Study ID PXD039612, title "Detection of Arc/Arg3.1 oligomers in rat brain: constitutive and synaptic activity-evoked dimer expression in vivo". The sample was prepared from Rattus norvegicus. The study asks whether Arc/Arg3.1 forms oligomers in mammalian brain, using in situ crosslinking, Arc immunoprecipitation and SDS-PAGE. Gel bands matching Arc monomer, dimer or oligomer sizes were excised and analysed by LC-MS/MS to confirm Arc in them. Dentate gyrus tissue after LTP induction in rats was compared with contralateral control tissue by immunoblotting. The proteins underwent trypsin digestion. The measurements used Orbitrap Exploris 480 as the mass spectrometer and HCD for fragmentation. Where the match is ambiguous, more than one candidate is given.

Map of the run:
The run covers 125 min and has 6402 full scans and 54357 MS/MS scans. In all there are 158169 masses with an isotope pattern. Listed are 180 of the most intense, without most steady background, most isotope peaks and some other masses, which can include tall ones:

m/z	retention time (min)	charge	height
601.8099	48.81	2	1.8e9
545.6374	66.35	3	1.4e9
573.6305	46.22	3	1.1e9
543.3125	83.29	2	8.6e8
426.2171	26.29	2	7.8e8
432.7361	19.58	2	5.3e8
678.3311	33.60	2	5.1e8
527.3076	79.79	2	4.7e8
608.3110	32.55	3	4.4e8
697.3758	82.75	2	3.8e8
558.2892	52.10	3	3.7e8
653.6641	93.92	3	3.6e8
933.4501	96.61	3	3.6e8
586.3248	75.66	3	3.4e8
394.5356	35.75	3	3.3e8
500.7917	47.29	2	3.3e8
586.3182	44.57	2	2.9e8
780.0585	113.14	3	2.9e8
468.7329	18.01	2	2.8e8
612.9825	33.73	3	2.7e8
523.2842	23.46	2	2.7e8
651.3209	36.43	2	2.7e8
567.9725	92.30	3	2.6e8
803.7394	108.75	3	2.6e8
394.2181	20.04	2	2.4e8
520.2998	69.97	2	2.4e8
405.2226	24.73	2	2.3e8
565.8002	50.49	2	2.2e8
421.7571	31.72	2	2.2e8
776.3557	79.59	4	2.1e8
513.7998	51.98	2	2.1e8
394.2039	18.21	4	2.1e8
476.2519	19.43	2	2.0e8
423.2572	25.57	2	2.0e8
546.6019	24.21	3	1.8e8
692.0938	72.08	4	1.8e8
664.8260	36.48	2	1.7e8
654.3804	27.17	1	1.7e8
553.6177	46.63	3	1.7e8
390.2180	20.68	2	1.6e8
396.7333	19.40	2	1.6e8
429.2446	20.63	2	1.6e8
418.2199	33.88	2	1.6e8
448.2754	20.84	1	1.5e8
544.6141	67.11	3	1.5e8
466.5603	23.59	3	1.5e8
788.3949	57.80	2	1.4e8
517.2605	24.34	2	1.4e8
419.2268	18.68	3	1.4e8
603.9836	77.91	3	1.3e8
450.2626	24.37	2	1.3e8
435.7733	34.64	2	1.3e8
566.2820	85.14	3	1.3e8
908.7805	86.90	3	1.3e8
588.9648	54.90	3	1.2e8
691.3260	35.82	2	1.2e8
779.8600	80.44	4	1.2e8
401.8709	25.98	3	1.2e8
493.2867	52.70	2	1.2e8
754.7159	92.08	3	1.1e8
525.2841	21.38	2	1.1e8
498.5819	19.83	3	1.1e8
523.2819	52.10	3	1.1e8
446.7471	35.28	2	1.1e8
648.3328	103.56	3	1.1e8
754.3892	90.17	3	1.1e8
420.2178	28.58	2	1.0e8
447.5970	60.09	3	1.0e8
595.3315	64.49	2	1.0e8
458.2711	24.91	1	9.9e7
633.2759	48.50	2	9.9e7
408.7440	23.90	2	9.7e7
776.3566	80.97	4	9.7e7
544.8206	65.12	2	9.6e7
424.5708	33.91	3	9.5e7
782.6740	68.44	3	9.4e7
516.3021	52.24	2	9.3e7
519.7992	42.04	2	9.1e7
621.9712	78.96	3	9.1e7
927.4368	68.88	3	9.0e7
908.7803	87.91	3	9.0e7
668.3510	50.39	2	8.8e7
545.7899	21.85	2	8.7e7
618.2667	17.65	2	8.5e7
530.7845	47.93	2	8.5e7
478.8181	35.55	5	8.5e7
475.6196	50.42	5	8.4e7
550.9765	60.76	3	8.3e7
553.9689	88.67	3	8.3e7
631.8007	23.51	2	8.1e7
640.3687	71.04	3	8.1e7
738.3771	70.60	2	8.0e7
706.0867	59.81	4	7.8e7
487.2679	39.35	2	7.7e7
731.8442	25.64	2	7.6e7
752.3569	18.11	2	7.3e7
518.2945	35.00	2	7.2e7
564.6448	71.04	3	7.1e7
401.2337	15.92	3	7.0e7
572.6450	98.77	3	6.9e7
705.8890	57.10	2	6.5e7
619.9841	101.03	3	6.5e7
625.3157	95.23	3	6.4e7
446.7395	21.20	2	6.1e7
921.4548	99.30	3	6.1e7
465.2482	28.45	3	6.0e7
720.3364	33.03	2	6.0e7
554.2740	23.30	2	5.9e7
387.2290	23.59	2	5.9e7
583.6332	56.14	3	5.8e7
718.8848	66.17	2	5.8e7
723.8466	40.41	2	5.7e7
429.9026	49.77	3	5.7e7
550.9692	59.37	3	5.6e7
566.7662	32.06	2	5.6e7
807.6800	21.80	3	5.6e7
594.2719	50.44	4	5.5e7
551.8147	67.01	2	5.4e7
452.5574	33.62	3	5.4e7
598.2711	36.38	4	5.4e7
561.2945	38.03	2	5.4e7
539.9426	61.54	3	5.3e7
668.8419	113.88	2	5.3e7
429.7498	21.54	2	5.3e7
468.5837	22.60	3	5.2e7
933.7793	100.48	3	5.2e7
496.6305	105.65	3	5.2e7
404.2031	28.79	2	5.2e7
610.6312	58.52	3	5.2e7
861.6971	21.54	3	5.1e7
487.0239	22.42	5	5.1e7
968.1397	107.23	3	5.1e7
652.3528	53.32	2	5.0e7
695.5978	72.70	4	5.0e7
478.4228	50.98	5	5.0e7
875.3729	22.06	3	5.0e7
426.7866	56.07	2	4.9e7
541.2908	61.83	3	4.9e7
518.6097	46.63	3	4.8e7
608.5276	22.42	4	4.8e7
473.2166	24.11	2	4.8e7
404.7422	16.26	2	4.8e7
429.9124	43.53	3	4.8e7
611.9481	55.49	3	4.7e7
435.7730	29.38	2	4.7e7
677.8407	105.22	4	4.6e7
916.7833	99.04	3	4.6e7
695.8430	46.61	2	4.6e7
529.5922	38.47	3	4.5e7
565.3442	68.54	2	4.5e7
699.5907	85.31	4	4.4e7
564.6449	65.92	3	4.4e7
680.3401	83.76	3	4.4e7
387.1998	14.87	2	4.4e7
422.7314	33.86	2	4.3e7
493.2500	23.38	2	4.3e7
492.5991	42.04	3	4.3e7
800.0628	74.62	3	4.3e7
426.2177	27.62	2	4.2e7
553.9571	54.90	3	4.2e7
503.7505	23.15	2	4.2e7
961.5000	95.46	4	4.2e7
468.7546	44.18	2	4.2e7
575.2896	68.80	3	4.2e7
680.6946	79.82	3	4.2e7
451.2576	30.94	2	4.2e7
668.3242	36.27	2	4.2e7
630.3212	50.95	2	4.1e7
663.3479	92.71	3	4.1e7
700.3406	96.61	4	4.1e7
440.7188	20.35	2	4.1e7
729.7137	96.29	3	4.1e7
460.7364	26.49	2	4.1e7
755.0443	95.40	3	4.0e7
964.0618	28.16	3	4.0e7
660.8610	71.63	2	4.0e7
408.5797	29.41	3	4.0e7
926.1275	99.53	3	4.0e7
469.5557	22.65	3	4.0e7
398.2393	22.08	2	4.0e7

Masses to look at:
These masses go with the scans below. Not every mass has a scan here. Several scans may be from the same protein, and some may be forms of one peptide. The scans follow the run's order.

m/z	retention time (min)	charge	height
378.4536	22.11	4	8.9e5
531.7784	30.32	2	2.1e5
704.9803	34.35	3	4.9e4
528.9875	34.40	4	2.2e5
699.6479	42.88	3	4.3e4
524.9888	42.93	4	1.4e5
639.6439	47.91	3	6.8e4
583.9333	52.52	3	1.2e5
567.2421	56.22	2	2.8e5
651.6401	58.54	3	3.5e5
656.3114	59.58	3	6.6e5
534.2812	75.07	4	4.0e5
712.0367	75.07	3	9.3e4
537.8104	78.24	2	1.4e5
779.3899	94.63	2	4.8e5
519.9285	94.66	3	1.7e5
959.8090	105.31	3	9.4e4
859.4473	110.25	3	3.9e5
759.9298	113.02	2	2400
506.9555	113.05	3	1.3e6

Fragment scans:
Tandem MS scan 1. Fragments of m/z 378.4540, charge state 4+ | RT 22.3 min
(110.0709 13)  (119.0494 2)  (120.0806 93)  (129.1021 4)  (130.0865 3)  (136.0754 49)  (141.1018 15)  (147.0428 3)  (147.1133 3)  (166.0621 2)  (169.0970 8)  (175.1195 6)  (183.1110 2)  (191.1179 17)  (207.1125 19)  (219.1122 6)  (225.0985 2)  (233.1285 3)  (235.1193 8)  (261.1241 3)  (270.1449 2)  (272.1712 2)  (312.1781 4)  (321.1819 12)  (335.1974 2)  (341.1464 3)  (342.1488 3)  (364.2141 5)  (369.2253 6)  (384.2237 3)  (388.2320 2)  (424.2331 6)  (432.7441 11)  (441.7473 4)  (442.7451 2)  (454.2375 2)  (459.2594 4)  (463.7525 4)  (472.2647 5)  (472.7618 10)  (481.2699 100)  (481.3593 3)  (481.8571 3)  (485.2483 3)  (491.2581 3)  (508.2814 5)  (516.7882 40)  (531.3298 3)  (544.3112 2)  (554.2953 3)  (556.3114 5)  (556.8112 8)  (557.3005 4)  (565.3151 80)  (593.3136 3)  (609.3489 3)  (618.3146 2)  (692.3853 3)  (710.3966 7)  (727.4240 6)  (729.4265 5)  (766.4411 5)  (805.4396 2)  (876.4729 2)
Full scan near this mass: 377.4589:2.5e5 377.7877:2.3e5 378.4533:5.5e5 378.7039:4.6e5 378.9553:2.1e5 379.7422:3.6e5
Match: FAYPAPHTTRPPR
Chance of being right: 99%
Not ruled out: none
Source protein: 55 kDa erythrocyte membrane protein (Mpp1, Q6F6B2)
Annotation:
481.2699 y8^2+
120.0806 immonium F
565.3151 y10^2+
136.0754 immonium Y
516.7882 y9^2+
191.1179 a2
141.1018 internal-PA-28
110.0709 immonium H
321.1819 y8^3+
432.7441 y7^2+
472.7618 y8-17^2+
235.1193 internal-PH
169.0970 internal-PA
710.3966 y6-17
219.1122 b2
727.4240 y6
175.1195 y1
369.2253 y3
424.2331 y7-17^2+
472.2647 y8-18^2+
364.2141 y6^2+
556.3114 y10-18^2+
508.2814 y9-17^2+
609.3489 y5-17
233.1285 internal-YP-28
261.1241 internal-YP
593.3136 internal-PHTTR
272.1712 y2

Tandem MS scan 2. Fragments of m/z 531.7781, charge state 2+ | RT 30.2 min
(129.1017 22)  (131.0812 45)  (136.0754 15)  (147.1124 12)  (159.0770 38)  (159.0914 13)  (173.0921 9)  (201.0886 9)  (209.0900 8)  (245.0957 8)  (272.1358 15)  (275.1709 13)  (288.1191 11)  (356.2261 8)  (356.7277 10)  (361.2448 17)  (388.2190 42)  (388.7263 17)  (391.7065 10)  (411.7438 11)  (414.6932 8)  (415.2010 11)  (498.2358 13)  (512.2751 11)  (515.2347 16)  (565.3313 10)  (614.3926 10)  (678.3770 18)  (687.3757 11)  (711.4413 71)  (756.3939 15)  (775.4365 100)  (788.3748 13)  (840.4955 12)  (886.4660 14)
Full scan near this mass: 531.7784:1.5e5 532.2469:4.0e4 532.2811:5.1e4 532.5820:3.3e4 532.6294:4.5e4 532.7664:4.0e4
Match: SAEPM[+15.9949]GITLK
Chance of being right: 98%
Not ruled out: none
Source protein: 55 kDa erythrocyte membrane protein (Mpp1, Q6F6B2)
Annotation:
775.4365 y7
711.4413 y7-64
131.0812 a2
388.2190 y7^2+
159.0770 b2
129.1017 y1-18
678.3770 y6
361.2448 y3
886.4660 y8-18
147.1124 y1
415.2010 internal-PM[+15.9949]GI
288.1191 b3
173.0921 internal-AE-28
201.0886 internal-AE
245.0957 internal-PM[+15.9949]

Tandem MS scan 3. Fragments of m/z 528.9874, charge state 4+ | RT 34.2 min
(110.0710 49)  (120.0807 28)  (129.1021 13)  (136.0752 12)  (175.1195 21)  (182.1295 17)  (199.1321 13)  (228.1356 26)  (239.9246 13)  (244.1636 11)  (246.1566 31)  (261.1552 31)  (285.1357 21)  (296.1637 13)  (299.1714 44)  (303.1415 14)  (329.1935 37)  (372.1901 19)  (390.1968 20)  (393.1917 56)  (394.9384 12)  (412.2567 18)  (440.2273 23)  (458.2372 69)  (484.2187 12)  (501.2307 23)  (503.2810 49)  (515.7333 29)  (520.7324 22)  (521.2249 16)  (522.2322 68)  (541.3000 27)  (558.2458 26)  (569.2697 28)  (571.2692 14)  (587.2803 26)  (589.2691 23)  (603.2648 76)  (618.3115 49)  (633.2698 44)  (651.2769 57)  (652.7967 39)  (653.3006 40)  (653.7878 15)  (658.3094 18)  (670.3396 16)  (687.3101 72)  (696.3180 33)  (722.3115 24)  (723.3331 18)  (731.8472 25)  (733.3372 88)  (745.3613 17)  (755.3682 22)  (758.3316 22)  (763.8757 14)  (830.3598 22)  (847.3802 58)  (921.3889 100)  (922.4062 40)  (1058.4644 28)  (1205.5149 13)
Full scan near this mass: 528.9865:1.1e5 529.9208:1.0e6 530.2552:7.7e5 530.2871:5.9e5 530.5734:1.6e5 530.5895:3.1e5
Match: KGEADGAEYHFVSAEEM[+15.9949]AR
Chance of being right: 99%
Not ruled out: none
Source protein: 55 kDa erythrocyte membrane protein (Mpp1, Q6F6B2)
Annotation:
921.3889 b9
603.2648 b11^2+
687.3101 b13-18^2+
458.2372 y4-64
522.2322 y4
651.2769 y5
393.1917 y3
110.0710 immonium H
633.2698 y5-18
653.3006 b12^2+ 13C
652.7967 b12^2+
329.1935 y3-64
696.3180 b13^2+
246.1566 y2
120.0807 immonium F
1058.4644 b10
587.2803 y5-64
558.2458 b6
731.8472 b14^2+
722.3115 y6
501.2307 b5
758.3316 b8
520.7324 b10-18^2+
285.1357 internal-HF
175.1195 y1
723.3331 b14-17^2+
521.2249 b10-17^2+
1205.5149 b11
136.0752 immonium Y

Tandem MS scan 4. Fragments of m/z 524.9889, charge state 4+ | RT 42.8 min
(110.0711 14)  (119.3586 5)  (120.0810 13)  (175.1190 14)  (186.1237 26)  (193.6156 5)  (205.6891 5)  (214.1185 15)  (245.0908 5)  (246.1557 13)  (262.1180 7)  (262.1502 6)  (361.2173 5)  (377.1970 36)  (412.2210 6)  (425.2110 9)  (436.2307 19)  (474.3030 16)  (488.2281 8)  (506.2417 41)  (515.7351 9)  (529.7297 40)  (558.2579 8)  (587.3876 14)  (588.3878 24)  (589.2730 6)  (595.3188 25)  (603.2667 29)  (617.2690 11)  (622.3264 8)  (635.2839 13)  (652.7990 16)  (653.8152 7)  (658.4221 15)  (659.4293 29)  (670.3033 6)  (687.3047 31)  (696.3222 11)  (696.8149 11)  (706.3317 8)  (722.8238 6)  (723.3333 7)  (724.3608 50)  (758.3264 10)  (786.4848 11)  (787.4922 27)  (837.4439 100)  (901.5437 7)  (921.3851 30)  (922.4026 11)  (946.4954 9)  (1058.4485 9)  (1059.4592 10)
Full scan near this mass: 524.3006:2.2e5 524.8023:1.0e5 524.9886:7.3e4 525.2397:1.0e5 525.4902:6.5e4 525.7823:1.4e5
Against scan 3, this peptide measures about 15.99 Da lighter. Shared peaks include that scan's b8, b9, b10, b11^2+, b12^2+, b13^2+, y1 and y2. Shifted by that mass: scan 3's y3 to 377.1970, y4 to 506.2417, y5 to 635.2839, y6 to 706.3317.
Match: KGEADGAEYHFVSAEEMAR
Chance of being right: 99%
Not ruled out: none
Source protein: 55 kDa erythrocyte membrane protein (Mpp1, Q6F6B2)
Annotation:
506.2417 y4
529.7297 b10^2+
377.1970 y3
687.3047 b13-18^2+
921.3851 b9
603.2667 b11^2+
186.1237 b2
652.7990 b12^2+
175.1190 y1
110.0711 immonium H
635.2839 y5
120.0810 immonium F
246.1557 y2
617.2690 y5-18
696.3222 b13^2+
1059.4592 b10 13C
758.3264 b8
1058.4485 b10
558.2579 b6
488.2281 b14^3+
706.3317 y6
723.3333 b14-17^2+
722.8238 b14-18^2+
670.3033 y11^2+
Likely also present: FNQAILVSR/2 at m/z 524.30, with b2 262.1180, y2 262.1502, y3 361.2173, y4 474.3030, y5 587.3876, y6 658.4221, y7 786.4848

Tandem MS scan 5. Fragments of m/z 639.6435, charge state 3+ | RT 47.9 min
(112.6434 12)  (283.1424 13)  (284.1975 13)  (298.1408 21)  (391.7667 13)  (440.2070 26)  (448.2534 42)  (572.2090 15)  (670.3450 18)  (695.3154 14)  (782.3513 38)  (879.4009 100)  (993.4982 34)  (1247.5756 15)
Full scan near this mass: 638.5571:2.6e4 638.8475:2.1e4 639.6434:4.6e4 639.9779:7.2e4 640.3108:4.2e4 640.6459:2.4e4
Match: AASAAQVAPAEAPSC[+57.0215]SPFGK
Chance of being right: 90%
Not ruled out: none
Source protein: 55 kDa erythrocyte membrane protein (Mpp1, Q6F6B2)
Annotation:
879.4009 y8
448.2534 y4
782.3513 y7
440.2070 y8^2+
298.1408 internal-PAE
670.3450 b8
1247.5756 y12
695.3154 y6
283.1424 b4-18

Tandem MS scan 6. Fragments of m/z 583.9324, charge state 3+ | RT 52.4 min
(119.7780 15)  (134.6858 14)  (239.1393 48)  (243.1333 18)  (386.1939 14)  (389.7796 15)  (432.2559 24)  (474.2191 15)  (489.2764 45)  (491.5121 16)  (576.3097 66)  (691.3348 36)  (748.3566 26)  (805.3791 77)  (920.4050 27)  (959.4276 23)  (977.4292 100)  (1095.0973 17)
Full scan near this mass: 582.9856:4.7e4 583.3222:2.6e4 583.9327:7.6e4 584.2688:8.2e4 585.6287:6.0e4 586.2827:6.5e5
Match: [+42.0106]-TLESGSGVGDGGDSGSGLR
Chance of being right: 99%
Not ruled out: none
Source protein: 55 kDa erythrocyte membrane protein (Mpp1, Q6F6B2)
Annotation:
977.4292 y11
805.3791 y9
576.3097 y6
239.1393 b2-18
489.2764 y5
691.3348 y7
920.4050 y10
748.3566 y8
432.2559 y4
243.1333 internal-LE
386.1939 b3

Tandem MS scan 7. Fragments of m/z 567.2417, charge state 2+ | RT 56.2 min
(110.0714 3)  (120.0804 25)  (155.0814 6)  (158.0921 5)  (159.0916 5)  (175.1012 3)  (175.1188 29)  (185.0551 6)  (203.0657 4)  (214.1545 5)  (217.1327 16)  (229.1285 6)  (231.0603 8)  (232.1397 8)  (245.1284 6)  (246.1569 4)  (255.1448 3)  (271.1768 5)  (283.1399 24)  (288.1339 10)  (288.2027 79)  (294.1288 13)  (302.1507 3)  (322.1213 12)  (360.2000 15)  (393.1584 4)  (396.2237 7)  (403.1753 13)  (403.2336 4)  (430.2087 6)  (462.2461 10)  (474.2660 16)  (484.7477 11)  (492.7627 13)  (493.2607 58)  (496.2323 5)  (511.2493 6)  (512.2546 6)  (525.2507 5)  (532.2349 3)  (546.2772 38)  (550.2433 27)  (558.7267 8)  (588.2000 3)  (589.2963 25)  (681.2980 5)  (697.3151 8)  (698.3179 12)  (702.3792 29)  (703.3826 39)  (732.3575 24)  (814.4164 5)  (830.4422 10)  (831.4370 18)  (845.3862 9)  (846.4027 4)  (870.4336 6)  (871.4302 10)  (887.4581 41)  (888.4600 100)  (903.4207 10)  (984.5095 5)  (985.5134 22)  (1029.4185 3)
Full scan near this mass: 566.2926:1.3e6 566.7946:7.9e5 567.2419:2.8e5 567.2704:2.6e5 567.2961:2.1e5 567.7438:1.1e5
Match: DDGNWWQGR
Chance of being right: 99%
Not ruled out: none
Source protein: 55 kDa erythrocyte membrane protein (Mpp1, Q6F6B2)
Annotation:
546.2772 y4
175.1188 y1
732.3575 y5
360.2000 y3
903.4207 y7
558.7267 precursor-17^2+
232.1397 y2
231.0603 b2
159.0916 immonium W
158.0921 y1-17
846.4027 y6
203.0657 a2
588.2000 b5

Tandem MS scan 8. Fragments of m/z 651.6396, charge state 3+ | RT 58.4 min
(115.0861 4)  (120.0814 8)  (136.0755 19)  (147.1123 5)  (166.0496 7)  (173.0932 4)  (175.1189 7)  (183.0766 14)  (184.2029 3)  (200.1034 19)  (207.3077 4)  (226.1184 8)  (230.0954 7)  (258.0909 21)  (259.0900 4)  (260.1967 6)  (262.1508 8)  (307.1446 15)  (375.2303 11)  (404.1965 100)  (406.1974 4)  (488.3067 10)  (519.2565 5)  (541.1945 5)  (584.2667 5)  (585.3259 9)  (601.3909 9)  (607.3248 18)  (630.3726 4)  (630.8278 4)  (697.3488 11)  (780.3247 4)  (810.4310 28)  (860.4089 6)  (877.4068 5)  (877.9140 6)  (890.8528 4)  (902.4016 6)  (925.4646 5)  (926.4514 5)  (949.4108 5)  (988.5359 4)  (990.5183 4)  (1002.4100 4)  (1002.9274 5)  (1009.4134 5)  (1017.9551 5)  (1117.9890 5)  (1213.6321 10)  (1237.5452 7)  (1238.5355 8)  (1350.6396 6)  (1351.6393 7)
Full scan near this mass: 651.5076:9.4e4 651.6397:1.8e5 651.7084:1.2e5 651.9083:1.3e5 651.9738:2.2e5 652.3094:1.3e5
Match: AQFDYDPQKDDLIPC[+57.0215]K
Chance of being right: 90%
Not ruled out: none
Source protein: 55 kDa erythrocyte membrane protein (Mpp1, Q6F6B2)
Annotation:
404.1965 y3
258.0909 internal-PC[+57.0215]
200.1034 b2
136.0755 immonium Y
607.3248 y10^2+
307.1446 y2
183.0766 b2-17
697.3488 internal-PQKDDL
1213.6321 y10
226.1184 internal-PQ
120.0814 immonium F
230.0954 internal-PC[+57.0215]-28
877.9140 y14^2+ 13C
860.4089 y7
541.1945 internal-FDYD
877.4068 y14^2+
584.2667 internal-PQKDD
147.1123 y1
630.3726 y5

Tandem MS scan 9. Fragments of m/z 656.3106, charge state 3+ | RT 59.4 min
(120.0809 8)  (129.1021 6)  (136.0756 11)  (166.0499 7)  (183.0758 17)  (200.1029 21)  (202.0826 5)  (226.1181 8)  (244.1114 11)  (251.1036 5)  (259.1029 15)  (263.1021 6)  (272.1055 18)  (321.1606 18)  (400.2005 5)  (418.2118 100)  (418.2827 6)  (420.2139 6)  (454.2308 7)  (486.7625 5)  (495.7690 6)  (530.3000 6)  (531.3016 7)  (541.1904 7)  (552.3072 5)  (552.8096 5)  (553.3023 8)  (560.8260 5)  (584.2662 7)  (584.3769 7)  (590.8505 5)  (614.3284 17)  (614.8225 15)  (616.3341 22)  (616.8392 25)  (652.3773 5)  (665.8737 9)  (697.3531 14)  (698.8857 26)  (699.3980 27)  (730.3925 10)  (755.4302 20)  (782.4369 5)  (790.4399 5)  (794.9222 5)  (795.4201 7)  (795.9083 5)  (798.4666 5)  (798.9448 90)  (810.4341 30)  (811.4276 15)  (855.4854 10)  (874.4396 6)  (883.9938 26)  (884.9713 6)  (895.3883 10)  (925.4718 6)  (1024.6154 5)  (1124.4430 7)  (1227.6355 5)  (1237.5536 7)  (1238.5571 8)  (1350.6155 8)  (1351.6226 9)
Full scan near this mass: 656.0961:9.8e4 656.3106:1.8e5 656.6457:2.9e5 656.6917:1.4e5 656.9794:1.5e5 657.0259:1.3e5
Match: AQFDYDPQKDDLIPC[+71.0371]K
Chance of being right: 40%
Not ruled out: none
Source protein: 55 kDa erythrocyte membrane protein (Mpp1, Q6F6B2), if the peptide is right
Annotation:
418.2118 y3
200.1029 b2
321.1606 y2
614.3284 y10^2+
183.0758 b2-17
697.3531 internal-PQKDDL
136.0756 immonium Y
120.0809 immonium F
531.3016 y4
584.2662 internal-PQKDD
874.4396 y7
129.1021 y1-18
1227.6355 y10
400.2005 y3-18

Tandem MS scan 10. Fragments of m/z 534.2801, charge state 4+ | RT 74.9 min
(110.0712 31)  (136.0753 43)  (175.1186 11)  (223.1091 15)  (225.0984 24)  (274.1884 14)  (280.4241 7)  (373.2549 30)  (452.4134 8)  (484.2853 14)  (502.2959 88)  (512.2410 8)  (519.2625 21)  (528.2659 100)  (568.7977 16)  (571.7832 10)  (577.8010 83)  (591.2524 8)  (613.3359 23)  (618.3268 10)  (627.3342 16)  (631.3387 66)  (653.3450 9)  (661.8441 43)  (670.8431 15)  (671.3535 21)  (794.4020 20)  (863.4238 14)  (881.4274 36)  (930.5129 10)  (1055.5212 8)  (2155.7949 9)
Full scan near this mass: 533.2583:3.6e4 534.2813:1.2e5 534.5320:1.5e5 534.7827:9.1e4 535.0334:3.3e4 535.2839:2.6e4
Match: HSAIFDRLDVVSYEEVVR
Chance of being right: 99%
Not ruled out: none
Source protein: 55 kDa erythrocyte membrane protein (Mpp1, Q6F6B2)
Annotation:
528.2659 b9^2+
502.2959 y4
577.8010 b10^2+
631.3387 y5
136.0753 immonium Y
661.8441 b12-18^2+
881.4274 y7
110.0712 immonium H
373.2549 y3
225.0984 b2
613.3359 y5-18
519.2625 b9-18^2+
794.4020 y6
627.3342 b11^2+
568.7977 b10-18^2+
670.8431 b12^2+
484.2853 y4-18
863.4238 y7-18
274.1884 y2
175.1186 y1
618.3268 b11-18^2+
1055.5212 b9

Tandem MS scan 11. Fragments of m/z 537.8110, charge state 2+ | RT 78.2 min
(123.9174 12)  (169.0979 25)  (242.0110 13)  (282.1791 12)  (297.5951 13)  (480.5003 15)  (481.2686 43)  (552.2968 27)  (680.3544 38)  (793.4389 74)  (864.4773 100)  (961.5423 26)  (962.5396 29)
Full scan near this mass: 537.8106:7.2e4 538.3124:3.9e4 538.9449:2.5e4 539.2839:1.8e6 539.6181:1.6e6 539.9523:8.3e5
Match: LPALQMFVR
Chance of being right: 99%
Not ruled out: none
Source protein: 55 kDa erythrocyte membrane protein (Mpp1, Q6F6B2)
Annotation:
864.4773 y7
793.4389 y6
481.2686 y8^2+
680.3544 y5
552.2968 y4
169.0979 internal-PA
282.1791 b3

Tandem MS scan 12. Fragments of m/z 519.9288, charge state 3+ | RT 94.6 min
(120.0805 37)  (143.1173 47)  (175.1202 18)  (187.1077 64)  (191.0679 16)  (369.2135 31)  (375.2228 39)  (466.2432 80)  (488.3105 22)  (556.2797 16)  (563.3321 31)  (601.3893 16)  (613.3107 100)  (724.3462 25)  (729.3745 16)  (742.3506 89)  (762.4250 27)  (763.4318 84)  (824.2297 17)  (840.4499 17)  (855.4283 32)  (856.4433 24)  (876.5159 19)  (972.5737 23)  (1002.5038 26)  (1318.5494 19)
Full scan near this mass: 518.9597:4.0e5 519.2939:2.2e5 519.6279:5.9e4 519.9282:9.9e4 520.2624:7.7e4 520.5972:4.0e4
Match: GIAANEFLEFGSFR
Chance of being right: 90%
Not ruled out: none
Source protein: 55 kDa erythrocyte membrane protein (Mpp1, Q6F6B2)
Annotation:
613.3107 y5
742.3506 y6
466.2432 y4
143.1173 a2
120.0805 immonium F
855.4283 y7
1002.5038 y8
724.3462 y6-18
175.1202 y1
556.2797 b6

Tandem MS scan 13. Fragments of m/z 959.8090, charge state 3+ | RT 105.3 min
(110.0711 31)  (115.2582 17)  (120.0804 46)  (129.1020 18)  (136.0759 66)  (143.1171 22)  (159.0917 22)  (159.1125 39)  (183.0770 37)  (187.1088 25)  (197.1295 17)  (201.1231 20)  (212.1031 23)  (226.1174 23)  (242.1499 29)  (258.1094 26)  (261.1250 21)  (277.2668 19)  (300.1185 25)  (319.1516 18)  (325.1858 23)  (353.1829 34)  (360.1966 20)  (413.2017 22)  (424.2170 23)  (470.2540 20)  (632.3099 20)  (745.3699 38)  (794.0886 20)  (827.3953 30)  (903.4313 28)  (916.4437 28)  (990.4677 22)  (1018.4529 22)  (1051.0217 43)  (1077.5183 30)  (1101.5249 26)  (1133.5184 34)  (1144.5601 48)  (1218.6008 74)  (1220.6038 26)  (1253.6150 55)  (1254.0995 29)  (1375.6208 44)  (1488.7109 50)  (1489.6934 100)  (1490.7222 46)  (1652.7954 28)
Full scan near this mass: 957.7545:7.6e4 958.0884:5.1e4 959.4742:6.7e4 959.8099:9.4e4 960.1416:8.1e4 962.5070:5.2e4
Match: EAGLAFSTGDVIQVINKDDGNWWQGR picked at isotope +1
Chance of being right: 85%
Not ruled out: none
Source protein: 55 kDa erythrocyte membrane protein (Mpp1, Q6F6B2)
Annotation:
1253.6150 y22^2+
1488.7109 y12
1144.5601 y20^2+
120.0804 immonium F
1375.6208 y11
183.0770 b2-18
353.1829 b4-18
242.1499 internal-AGL
903.4313 y7
258.1094 b3
424.2170 b5-18
1018.4529 y8
159.0917 immonium W
360.1966 y3

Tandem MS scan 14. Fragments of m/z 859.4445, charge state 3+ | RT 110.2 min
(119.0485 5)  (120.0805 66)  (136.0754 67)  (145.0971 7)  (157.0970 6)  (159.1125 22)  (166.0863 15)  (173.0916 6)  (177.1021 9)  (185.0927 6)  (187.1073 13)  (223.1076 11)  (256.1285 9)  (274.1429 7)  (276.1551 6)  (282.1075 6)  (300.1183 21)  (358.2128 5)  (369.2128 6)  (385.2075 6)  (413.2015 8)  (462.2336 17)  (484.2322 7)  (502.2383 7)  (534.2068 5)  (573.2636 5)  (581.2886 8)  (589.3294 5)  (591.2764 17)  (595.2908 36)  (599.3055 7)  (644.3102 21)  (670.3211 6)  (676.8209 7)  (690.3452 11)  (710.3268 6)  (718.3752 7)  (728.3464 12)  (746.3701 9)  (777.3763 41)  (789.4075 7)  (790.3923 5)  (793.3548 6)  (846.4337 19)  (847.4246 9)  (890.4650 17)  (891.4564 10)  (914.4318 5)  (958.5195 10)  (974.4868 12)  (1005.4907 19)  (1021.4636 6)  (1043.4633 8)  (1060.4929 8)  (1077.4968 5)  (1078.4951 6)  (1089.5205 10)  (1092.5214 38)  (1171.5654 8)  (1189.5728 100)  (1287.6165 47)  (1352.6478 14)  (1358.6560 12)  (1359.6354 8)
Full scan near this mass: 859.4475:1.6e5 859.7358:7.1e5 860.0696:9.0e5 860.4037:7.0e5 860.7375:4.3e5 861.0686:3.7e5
Match: TAELSPFIVFIAPTDQGAETEALR
Chance of being right: 99%
Not ruled out: none
Source protein: 55 kDa erythrocyte membrane protein (Mpp1, Q6F6B2)
Annotation:
120.0805 immonium F
1287.6165 y12
644.3102 y12^2+
846.4337 y8
1358.6560 y13
974.4868 y9
958.5195 b9
1089.5205 y10
746.3701 b7
581.2886 b6-18
718.3752 y6
789.4075 y7
274.1429 a3
599.3055 b6
145.0971 a2
173.0916 b2
358.2128 internal-PFI
589.3294 y5

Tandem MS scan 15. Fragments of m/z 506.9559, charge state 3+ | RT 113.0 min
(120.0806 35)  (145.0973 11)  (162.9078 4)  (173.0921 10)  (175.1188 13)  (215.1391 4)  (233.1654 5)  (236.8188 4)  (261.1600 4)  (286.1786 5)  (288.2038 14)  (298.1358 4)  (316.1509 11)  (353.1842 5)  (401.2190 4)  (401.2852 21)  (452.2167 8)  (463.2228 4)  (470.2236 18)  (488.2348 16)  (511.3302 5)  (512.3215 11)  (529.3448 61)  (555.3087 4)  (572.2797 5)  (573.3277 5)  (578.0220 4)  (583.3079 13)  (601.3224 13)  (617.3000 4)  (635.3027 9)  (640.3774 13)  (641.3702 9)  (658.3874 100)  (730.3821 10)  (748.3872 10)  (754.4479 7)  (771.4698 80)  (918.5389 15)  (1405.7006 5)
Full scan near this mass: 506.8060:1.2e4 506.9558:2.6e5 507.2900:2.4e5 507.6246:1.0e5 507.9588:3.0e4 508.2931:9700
Match: TALSDLFLEQLLR
Chance of being right: 99%
Not ruled out: none
Source protein: 55 kDa erythrocyte membrane protein (Mpp1, Q6F6B2)
Annotation:
658.3874 y5
771.4698 y6
529.3448 y4
120.0806 immonium F
401.2852 y3
470.2236 b5-18
488.2348 b5
918.5389 y7
288.2038 y2
175.1188 y1
601.3224 b6
640.3774 y5-18
583.3079 b6-18
316.1509 internal-LSD
512.3215 y4-17
145.0973 a2
748.3872 b7
173.0921 b2
730.3821 b7-18
754.4479 y6-17
573.3277 a6
233.1654 internal-LF-28
286.1786 b3
261.1600 internal-LF

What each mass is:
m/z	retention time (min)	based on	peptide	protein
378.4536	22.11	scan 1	FAYPAPHTTRPPR	Mpp1
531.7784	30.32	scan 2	SAEPM[+15.9949]GITLK	Mpp1
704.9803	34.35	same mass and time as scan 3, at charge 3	KGEADGAEYHFVSAEEM[+15.9949]AR	Mpp1
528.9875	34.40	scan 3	KGEADGAEYHFVSAEEM[+15.9949]AR	Mpp1
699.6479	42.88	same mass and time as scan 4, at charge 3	KGEADGAEYHFVSAEEMAR	Mpp1
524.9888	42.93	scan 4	KGEADGAEYHFVSAEEMAR	Mpp1
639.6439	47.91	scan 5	AASAAQVAPAEAPSC[+57.0215]SPFGK	Mpp1
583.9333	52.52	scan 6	[+42.0106]-TLESGSGVGDGGDSGSGLR	Mpp1
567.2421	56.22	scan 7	DDGNWWQGR	Mpp1
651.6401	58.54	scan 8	AQFDYDPQKDDLIPC[+57.0215]K	Mpp1
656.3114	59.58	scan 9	AQFDYDPQKDDLIPC[+71.0371]K (only a guess)	Mpp1, if the peptide is right
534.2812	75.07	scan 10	HSAIFDRLDVVSYEEVVR	Mpp1
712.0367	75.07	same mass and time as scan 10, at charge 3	HSAIFDRLDVVSYEEVVR	Mpp1
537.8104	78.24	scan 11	LPALQMFVR	Mpp1
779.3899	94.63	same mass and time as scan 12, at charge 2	GIAANEFLEFGSFR	Mpp1
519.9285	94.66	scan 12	GIAANEFLEFGSFR	Mpp1
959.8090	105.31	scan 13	EAGLAFSTGDVIQVINKDDGNWWQGR picked at isotope +1	Mpp1
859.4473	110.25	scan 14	TAELSPFIVFIAPTDQGAETEALR	Mpp1
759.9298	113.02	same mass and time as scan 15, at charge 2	TALSDLFLEQLLR	Mpp1
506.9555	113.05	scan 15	TALSDLFLEQLLR	Mpp1

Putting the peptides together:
- Scans 1, 2, 3, 4, 5, 6, 7, 8, 10, 11, 12, 13, 14 and 15: 13 peptides of 55 kDa erythrocyte membrane protein (Mpp1, Q6F6B2). These scans cover residues 2-33, 78-87, 157-207, 229-248, 260-277, 311-356 and 391-414 of its 467 residues. Scan 9 may belong here too.